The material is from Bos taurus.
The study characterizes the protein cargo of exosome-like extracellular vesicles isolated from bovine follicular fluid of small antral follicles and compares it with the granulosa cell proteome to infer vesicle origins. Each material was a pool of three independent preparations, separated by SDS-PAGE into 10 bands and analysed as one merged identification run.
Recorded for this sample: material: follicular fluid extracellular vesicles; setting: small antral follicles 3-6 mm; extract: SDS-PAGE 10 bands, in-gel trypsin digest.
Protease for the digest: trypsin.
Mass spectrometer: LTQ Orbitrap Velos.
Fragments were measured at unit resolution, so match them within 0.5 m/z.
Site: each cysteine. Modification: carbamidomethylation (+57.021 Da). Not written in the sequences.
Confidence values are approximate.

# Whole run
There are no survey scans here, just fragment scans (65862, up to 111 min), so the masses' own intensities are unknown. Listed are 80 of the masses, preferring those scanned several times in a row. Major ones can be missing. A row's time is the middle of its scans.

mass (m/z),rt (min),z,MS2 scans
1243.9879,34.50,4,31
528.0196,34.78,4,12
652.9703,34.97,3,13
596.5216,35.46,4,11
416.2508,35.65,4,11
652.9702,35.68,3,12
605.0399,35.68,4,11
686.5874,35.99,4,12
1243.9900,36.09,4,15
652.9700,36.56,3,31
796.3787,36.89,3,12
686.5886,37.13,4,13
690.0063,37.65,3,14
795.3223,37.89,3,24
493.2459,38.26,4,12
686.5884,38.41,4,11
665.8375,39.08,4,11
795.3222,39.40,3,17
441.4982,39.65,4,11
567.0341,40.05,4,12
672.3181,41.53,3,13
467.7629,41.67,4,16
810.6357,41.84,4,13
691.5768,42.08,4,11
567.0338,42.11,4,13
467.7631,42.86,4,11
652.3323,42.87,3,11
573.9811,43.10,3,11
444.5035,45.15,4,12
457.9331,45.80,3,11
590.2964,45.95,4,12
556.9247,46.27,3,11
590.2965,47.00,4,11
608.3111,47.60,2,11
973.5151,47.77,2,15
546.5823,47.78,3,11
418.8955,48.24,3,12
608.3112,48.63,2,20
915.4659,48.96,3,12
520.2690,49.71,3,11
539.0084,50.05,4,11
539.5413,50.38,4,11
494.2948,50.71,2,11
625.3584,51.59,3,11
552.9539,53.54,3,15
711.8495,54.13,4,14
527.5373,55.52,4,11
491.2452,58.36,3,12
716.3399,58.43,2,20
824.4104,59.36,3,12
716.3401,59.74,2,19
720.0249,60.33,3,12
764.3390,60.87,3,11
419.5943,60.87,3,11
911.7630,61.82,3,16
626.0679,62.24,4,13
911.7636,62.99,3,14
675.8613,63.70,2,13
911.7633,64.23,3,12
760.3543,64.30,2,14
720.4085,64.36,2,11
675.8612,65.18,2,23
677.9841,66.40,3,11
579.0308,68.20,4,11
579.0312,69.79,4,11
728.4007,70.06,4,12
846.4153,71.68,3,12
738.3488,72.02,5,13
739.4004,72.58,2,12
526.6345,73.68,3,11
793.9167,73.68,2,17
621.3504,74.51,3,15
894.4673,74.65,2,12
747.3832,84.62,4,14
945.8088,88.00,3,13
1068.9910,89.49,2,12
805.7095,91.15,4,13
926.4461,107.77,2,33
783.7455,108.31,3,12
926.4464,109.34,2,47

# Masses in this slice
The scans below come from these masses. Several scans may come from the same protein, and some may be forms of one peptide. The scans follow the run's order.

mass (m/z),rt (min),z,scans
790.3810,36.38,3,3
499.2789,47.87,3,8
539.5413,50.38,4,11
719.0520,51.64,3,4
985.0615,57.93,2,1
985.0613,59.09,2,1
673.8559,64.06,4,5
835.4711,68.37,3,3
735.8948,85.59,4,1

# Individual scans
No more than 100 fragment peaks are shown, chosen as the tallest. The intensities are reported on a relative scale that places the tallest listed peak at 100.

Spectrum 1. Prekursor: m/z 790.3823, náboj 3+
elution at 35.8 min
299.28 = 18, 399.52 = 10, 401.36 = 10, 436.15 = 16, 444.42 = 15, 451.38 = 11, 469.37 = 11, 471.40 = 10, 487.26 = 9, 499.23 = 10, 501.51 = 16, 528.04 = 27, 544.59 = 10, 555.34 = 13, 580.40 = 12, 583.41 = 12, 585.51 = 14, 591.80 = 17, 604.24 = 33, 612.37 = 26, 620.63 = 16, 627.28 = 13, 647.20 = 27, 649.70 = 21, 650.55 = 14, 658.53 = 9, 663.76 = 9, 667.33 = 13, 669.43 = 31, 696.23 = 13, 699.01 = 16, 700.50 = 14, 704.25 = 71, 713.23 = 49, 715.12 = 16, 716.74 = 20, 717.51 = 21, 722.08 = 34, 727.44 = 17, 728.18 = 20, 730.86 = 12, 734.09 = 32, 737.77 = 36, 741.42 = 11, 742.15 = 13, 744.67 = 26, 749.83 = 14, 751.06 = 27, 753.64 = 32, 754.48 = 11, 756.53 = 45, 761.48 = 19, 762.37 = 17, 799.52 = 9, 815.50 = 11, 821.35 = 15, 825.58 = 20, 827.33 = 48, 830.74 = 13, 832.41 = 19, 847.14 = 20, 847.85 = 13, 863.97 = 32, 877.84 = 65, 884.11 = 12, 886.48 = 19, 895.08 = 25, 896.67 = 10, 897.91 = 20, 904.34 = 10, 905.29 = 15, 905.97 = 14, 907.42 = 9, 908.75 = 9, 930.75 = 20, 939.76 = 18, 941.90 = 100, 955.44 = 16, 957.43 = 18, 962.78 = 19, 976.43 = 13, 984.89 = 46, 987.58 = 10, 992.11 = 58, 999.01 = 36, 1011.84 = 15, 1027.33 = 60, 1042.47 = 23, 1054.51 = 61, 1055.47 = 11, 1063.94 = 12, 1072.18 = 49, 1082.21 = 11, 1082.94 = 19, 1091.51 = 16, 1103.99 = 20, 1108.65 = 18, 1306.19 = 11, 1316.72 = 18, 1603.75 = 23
Fragment ions: y(4) = 444.42, b(5) = 487.26, y(5)-NH3 = 555.34, y(10) 2+ or y(15) 3+ = 585.51, b(12) 2+ = 658.53, y(6) = 669.43, y(12) 2+ = 699.01, b(7) = 717.51, y(14) 2+ or b(8)-H2O = 827.33, y(15) 2+ = 877.84, y(16) 2+ = 941.90, b(9)-H2O = 955.44, y(8) = 957.43, y(18) 2+ = 1027.33, y(9) = 1054.51, y(9) isotope = 1055.47, y(19) 2+ = 1091.51
Putative IDs:
#1 TSQGLETQQRADPQCPQPATR (0.99)

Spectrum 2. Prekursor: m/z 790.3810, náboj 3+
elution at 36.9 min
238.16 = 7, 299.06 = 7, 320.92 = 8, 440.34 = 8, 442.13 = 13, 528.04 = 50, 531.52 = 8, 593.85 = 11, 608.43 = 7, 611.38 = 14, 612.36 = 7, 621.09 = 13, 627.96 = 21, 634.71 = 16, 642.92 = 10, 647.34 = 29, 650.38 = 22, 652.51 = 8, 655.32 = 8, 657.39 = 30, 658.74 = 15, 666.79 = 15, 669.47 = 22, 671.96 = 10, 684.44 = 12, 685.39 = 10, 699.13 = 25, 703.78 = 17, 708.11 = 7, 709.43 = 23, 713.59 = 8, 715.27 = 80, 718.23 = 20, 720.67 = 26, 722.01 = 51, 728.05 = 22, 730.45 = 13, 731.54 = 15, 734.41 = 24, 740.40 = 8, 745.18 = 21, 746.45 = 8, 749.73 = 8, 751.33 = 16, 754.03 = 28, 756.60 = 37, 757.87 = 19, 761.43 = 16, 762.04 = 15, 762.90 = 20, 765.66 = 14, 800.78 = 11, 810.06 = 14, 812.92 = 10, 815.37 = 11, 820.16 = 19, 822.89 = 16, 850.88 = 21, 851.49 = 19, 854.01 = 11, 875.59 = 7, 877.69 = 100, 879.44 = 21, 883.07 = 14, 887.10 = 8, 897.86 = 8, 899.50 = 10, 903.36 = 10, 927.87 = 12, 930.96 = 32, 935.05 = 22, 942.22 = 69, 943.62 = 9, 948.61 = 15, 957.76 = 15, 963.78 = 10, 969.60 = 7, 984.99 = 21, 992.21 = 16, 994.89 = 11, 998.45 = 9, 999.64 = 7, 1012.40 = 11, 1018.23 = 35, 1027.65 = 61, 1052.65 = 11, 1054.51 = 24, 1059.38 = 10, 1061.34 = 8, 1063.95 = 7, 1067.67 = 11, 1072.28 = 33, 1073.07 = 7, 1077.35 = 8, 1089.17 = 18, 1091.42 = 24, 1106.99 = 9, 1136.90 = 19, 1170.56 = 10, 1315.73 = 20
The same precursor as scan 1. Recurring here: scan 1's y(6), y(9), y(12) 2+, y(15) 2+, y(16) 2+ and y(19) 2+.
Fragment ions: b(3)-H2O = 299.06, y(9) 2+ = 528.04, y(11) 2+ = 621.09, y(6) = 669.47, y(12) 2+ = 699.13, y(20) 3+ = 756.60, y(13) 2+ = 762.90, b(15) 2+ = 850.88, y(15) 2+ = 877.69, b(16) 2+ = 899.50, y(16) 2+ = 942.22, b(17) 2+ = 963.78, y(17) 2+ = 998.45, y(18)-H2O 2+ = 1018.23, y(9) = 1054.51, y(19) 2+ = 1091.42, b(12) = 1315.73
Putative IDs:
#1 TSQGLETQQRADPQCPQPATR (0.99)

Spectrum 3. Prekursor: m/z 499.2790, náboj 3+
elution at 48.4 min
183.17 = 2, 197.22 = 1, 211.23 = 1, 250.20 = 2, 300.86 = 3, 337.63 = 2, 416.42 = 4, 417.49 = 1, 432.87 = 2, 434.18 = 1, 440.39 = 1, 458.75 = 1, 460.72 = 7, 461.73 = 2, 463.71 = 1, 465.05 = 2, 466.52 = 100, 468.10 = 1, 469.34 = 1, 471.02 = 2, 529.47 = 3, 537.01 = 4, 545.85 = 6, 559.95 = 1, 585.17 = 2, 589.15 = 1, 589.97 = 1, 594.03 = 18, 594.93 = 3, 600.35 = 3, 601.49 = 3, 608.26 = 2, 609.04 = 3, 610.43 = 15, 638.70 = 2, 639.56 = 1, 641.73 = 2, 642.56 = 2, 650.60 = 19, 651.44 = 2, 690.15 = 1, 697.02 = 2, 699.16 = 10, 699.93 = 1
Fragment ions: y(3) = 416.42, y(3) isotope = 417.49, y(13) 3+ = 466.52, y(4) = 529.47, y(10) 2+ = 537.01, y(11) 2+ = 594.03, y(5) = 600.35, y(12) 2+ = 650.60, y(13) 2+ = 699.16
Putative IDs:
#1 VPINDGNGEAILKR (0.99)

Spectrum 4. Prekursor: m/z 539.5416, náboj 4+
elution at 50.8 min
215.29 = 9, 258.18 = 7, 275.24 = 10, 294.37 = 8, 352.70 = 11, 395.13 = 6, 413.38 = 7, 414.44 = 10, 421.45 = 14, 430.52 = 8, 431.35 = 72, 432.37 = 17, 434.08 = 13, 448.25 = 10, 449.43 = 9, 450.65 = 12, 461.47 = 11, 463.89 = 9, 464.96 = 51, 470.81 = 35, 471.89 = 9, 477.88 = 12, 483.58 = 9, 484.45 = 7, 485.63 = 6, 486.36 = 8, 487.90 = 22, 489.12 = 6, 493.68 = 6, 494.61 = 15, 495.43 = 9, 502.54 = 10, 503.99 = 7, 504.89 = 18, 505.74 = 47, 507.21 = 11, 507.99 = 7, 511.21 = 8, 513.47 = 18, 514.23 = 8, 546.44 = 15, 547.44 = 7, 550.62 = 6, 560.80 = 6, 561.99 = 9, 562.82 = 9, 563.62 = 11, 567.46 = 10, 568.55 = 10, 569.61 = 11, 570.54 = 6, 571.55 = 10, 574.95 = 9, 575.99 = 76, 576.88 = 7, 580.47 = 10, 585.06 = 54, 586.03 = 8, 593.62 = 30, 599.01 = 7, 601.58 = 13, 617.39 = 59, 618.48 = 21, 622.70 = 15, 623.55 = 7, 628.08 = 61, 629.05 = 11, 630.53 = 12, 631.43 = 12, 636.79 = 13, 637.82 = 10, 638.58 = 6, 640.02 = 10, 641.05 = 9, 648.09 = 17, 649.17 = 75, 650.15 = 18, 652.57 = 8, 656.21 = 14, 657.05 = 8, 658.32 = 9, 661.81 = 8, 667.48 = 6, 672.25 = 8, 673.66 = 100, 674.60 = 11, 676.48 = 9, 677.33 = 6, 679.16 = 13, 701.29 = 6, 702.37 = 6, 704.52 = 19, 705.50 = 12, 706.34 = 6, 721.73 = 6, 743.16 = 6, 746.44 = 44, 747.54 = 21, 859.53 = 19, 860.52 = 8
Fragment ions: b(2) = 275.24, y(4) or b(3) = 431.35, b(12) 3+ = 470.81, b(8) 2+ = 477.88, y(9) 2+ = 494.61, y(5) = 546.44, y(5) isotope = 547.44, b(10) 2+ = 585.06, y(11) 2+ = 601.58, y(6) = 617.39, y(6) isotope = 618.48, y(17) 3+ = 628.08, b(11) 2+ = 649.17, y(18) 3+ = 673.66, y(7) = 746.44, y(7) isotope = 747.54, y(8) = 859.53, y(8) isotope = 860.52
Putative IDs:
#1 HHRPGQQITLKIEADQGAR (0.99)

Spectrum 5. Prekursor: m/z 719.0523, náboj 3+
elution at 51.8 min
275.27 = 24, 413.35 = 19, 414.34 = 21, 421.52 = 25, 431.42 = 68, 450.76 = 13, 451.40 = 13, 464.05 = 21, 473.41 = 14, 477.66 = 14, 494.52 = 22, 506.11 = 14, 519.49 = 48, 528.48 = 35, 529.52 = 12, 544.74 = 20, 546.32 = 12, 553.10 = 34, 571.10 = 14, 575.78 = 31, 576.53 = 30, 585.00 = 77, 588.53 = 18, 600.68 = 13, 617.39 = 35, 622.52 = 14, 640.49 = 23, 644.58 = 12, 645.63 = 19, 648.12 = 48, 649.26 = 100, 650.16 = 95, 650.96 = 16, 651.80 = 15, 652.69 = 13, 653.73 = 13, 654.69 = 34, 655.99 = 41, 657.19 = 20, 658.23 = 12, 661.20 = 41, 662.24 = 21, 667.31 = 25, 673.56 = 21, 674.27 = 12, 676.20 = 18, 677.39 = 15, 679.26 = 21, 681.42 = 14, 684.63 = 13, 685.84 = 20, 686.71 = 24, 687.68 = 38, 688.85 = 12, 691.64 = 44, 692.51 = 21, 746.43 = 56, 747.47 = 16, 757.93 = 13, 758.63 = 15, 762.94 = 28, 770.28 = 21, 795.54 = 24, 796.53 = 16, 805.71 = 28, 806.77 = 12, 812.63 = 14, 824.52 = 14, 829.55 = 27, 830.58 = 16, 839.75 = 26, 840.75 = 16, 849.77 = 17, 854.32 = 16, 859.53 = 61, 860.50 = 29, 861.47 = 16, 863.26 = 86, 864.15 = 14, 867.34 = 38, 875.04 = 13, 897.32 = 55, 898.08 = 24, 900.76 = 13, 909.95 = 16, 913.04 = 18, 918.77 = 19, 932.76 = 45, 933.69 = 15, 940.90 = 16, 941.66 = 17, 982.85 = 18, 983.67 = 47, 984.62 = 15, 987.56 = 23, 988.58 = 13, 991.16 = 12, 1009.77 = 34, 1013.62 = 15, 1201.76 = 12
The same neutral mass as scan 4, in a different charge state. Shared peaks include that scan's b(2), b(10) 2+, b(11) 2+, y(5), y(6), y(7), y(8) and y(9) 2+.
Fragment ions: b(2) = 275.27, b(3)-H2O or y(4)-H2O = 413.35, y(4)-NH3 or b(3)-NH3 = 414.34, y(4) = 431.42, y(9) 2+ = 494.52, b(9) 2+ or b(4) = 528.48, y(5) = 546.32, b(10) 2+ = 585.00, y(6) = 617.39, b(11) 2+ = 649.26, b(18) 3+ = 661.20, y(7) = 746.43, y(7) isotope = 747.47, b(13) 2+ = 770.28, b(14) 2+ or y(15)-H2O 2+ = 805.71, b(7)-NH3 = 824.52, y(8) = 859.53, y(8) isotope = 860.50, y(16) 2+ or b(15) 2+ = 863.26, y(9) = 987.56, y(9) isotope = 988.58, b(18) 2+ = 991.16, y(18) 2+ = 1009.77, y(11) = 1201.76
Putative IDs:
#1 HHRPGQQITLKIEADQGAR (0.99)

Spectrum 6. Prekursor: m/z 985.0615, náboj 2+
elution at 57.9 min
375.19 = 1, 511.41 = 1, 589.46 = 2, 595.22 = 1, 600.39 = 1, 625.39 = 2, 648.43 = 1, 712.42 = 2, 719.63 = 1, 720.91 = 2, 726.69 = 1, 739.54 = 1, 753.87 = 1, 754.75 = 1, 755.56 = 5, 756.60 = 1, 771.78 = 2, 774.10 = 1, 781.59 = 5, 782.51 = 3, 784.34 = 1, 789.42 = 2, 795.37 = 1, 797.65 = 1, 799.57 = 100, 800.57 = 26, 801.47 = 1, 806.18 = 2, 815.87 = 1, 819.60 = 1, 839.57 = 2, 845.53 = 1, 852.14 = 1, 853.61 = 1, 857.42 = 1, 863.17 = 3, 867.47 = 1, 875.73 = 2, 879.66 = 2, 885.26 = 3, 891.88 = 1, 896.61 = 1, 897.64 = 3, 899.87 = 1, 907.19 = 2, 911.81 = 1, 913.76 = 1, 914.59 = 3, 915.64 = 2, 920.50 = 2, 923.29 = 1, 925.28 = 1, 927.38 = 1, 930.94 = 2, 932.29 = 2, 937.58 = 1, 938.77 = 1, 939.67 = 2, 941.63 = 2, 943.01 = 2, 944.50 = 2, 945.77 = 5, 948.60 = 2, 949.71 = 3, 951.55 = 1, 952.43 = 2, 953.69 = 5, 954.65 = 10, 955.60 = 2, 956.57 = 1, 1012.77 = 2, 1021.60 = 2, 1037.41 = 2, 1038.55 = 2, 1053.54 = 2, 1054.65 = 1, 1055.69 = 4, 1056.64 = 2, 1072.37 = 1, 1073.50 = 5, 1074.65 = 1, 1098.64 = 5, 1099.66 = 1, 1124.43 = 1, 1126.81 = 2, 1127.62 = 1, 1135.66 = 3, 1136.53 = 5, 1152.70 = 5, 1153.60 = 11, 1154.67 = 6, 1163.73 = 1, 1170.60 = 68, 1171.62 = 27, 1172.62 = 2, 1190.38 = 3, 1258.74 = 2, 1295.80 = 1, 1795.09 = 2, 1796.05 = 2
Fragment ions: y(7)-H2O = 781.59, y(7) = 799.57, y(7) isotope = 800.57, y(15) 2+ = 885.26, y(8)-NH3 = 897.64, y(8) = 914.59, y(8) isotope = 915.64, b(9)-NH3 = 1038.55, y(9)-NH3 = 1053.54, y(9)-NH3 isotope = 1054.65, b(9) = 1055.69, b(9) isotope = 1056.64, b(10)-H2O = 1152.70, b(10)-NH3 = 1153.60, b(10)-NH3 isotope = 1154.67, b(10) = 1170.60, b(10) isotope = 1171.62
Putative IDs:
#1 LSINTQNKRDPLTITVR (0.99)

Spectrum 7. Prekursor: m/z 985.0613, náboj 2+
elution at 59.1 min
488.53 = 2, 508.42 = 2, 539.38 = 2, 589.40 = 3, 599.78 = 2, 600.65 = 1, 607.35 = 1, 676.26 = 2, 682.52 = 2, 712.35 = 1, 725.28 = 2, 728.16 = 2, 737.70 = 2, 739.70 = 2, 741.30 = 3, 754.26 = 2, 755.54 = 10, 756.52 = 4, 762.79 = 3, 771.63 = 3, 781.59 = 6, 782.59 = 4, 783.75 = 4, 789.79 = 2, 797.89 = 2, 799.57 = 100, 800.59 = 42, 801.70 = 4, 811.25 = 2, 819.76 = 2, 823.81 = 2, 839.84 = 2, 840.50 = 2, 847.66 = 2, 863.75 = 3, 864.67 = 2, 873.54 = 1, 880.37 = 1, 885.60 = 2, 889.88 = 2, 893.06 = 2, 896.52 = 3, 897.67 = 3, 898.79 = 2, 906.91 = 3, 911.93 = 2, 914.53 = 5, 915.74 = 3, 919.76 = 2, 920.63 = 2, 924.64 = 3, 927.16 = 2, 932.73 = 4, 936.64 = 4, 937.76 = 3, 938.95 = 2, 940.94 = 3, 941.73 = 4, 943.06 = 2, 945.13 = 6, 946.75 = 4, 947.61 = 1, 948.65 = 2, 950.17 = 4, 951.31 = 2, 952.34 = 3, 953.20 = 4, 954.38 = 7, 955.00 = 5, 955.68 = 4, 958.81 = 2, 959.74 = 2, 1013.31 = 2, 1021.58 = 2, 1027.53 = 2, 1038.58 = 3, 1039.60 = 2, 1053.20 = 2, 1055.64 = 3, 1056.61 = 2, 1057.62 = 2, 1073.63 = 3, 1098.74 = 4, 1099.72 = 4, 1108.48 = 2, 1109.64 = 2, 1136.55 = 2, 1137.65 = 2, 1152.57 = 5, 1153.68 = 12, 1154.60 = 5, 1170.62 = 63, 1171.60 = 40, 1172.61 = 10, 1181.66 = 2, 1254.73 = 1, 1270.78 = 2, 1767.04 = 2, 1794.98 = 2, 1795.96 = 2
The same precursor as scan 6. The peaks in common include scan 6's b(9), b(10), y(7) and y(8).
Fragment ions: y(5) = 589.40, y(7)-H2O = 781.59, y(7) = 799.57, y(7) isotope = 800.59, y(8)-H2O = 896.52, y(8) = 914.53, b(9)-NH3 = 1038.58, b(9)-NH3 isotope = 1039.60, b(9) = 1055.64, b(9) isotope = 1056.61, b(10)-H2O = 1152.57, b(10)-NH3 = 1153.68, b(10)-NH3 isotope = 1154.60, b(10) = 1170.62, b(10) isotope = 1171.60, a(16) = 1767.04, b(16) = 1794.98, b(16) isotope = 1795.96
Putative IDs:
#1 LSINTQNKRDPLTITVR (0.90)

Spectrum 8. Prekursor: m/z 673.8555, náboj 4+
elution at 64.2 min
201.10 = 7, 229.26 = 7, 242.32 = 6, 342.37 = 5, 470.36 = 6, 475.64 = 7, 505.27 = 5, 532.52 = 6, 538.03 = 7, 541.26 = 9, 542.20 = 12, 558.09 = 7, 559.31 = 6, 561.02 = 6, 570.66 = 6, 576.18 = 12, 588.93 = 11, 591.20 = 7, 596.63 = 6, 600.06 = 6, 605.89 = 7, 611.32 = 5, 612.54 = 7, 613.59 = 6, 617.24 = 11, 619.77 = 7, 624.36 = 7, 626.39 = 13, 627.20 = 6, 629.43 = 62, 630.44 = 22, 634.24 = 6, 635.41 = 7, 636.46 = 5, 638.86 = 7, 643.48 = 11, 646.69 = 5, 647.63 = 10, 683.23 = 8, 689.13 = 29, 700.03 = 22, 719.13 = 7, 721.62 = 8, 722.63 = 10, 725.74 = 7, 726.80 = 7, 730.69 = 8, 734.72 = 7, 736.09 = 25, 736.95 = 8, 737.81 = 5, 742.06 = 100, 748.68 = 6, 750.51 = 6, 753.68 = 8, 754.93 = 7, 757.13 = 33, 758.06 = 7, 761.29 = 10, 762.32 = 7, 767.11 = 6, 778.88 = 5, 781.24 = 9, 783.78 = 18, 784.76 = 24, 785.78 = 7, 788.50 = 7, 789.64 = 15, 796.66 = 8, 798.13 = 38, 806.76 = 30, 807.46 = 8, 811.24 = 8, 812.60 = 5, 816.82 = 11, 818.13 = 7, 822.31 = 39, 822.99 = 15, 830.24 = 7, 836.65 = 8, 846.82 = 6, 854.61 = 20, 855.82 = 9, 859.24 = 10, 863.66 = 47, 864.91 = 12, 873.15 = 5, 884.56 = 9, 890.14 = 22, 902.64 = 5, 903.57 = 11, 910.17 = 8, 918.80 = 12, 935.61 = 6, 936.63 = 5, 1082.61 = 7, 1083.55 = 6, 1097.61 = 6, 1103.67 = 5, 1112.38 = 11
Fragment ions: b(2) = 229.26, b(4) = 470.36, b(10) 2+ = 541.26, y(15) 3+ = 576.18, b(6) = 624.36, y(11) 2+ = 626.39, y(6) = 629.43, y(6) isotope = 630.44, y(17) 3+ or b(12) 2+ = 647.63, y(12) 2+ = 700.03, b(13) 2+ = 721.62, y(20) 3+ = 742.06, y(13) 2+ = 757.13, y(21) 3+ = 784.76, y(14) 2+ = 806.76, y(22) 3+ = 822.31, b(8) or y(15)-H2O 2+ = 854.61, y(15) 2+ = 863.66, y(20) 2+ = 1112.38
Putative IDs:
#1 VELKPGETLNVNFHLRTDPGEQAK (0.99)

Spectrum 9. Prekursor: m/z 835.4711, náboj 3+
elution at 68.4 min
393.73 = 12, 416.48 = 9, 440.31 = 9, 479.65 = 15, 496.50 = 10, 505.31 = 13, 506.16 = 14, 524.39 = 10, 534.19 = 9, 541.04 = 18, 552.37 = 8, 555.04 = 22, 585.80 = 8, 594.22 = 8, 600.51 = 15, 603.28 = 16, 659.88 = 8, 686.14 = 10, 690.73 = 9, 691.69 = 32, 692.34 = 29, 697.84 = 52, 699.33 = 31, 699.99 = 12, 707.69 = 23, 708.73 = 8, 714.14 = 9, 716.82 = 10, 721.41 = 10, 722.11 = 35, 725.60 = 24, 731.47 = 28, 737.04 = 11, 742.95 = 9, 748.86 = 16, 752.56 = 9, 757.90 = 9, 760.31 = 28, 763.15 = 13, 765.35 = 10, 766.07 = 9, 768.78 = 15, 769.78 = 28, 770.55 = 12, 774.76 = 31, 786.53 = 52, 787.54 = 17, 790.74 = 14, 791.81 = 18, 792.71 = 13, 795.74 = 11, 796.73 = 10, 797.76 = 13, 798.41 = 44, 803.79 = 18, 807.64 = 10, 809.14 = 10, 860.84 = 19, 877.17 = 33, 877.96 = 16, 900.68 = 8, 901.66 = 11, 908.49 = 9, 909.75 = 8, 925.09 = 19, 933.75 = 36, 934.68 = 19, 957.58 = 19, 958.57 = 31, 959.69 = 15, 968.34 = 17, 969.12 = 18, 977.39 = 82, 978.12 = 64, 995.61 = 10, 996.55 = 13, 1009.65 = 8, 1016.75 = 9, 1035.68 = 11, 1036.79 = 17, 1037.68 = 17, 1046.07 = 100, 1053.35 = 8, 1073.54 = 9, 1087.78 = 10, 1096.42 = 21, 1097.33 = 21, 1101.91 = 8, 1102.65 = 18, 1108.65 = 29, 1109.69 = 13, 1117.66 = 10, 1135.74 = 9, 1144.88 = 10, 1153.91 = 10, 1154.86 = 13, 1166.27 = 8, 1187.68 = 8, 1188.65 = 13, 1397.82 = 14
Compared with scan 3, the neutral mass is about 1008.58 Da heavier. Recurring here: that scan's y(3), y(5) and y(13) 2+.
Fragment ions: y(3) = 416.48, b(9) 2+ = 505.31, b(5) = 552.37, b(10) 2+ = 555.04, y(5) = 600.51, b(11) 2+ = 603.28, b(12) 2+ = 659.88, y(19) 3+ = 697.84, y(13) 2+ = 699.33, b(7) = 752.56, b(14) 2+ = 774.76, y(7) = 786.53, y(7) isotope = 787.54, y(16) 2+ = 877.17, y(8) = 900.68, y(17) 2+ = 933.75, y(9) = 957.58, y(18) 2+ = 977.39, b(9) = 1009.65, y(19) 2+ = 1046.07, y(20) 2+ = 1096.42, b(21) 2+ = 1101.91, b(10) = 1108.65, b(10) isotope = 1109.69
Putative IDs:
#1 ISLTHSLTRVPINDGNGEAILKR (0.99)

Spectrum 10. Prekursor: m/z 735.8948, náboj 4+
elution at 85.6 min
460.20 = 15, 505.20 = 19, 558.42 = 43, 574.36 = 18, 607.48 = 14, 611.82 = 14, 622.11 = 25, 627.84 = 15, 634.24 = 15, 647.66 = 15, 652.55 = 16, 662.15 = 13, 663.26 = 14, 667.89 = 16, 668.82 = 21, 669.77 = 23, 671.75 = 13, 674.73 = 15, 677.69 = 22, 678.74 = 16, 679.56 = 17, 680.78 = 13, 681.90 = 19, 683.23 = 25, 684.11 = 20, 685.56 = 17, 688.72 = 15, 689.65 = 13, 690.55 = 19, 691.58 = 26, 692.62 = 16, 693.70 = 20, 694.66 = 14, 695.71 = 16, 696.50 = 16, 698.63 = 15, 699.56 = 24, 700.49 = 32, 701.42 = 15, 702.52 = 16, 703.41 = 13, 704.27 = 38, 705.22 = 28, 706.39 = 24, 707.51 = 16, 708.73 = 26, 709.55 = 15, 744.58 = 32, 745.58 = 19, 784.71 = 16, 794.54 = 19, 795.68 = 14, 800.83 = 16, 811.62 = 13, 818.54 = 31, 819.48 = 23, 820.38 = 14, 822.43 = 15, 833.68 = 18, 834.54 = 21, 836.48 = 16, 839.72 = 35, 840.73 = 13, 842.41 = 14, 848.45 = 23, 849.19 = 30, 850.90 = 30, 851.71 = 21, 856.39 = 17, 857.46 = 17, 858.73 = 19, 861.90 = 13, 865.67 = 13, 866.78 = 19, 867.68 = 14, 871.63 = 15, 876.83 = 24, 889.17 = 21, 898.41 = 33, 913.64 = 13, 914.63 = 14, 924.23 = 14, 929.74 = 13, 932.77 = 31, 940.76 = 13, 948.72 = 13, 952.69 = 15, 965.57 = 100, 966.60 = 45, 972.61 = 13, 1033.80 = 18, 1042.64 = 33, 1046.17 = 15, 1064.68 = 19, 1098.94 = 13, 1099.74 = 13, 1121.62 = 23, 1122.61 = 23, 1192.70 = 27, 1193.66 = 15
Fragment ions: y(5) = 558.42, y(6) = 744.58, y(6) isotope = 745.58, y(14) 2+ or b(7)-H2O = 794.54, b(15)-H2O 2+ = 839.72, y(15) 2+ = 850.90, b(16) 2+ = 898.41, y(16) 2+ = 932.77, b(9) = 940.76, y(8) = 972.61, b(19) 2+ = 1042.64
Putative IDs:
#1 EALKLKEGAHYLVWGVSSDLWGEKPK (0.99)

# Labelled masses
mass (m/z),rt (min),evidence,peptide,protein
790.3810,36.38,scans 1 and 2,TSQGLETQQRADPQCPQPATR,C3
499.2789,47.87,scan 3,VPINDGNGEAILKR,C3
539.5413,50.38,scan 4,HHRPGQQITLKIEADQGAR,C3
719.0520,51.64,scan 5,HHRPGQQITLKIEADQGAR,C3
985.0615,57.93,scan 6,LSINTQNKRDPLTITVR,C3
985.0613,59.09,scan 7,LSINTQNKRDPLTITVR,C3
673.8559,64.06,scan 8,VELKPGETLNVNFHLRTDPGEQAK,C3
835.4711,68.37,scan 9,ISLTHSLTRVPINDGNGEAILKR,C3
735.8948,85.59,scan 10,EALKLKEGAHYLVWGVSSDLWGEKPK,C3

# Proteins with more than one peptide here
- Scans 1, 2, 3, 4, 5, 6, 7, 8, 9 and 10: 7 peptides of Complement C3 (C3, Q2UVX4). These scans cover residues 281-303, 407-423, 461-484, 572-590, 646-666 and 1590-1615 of its 1661 residues.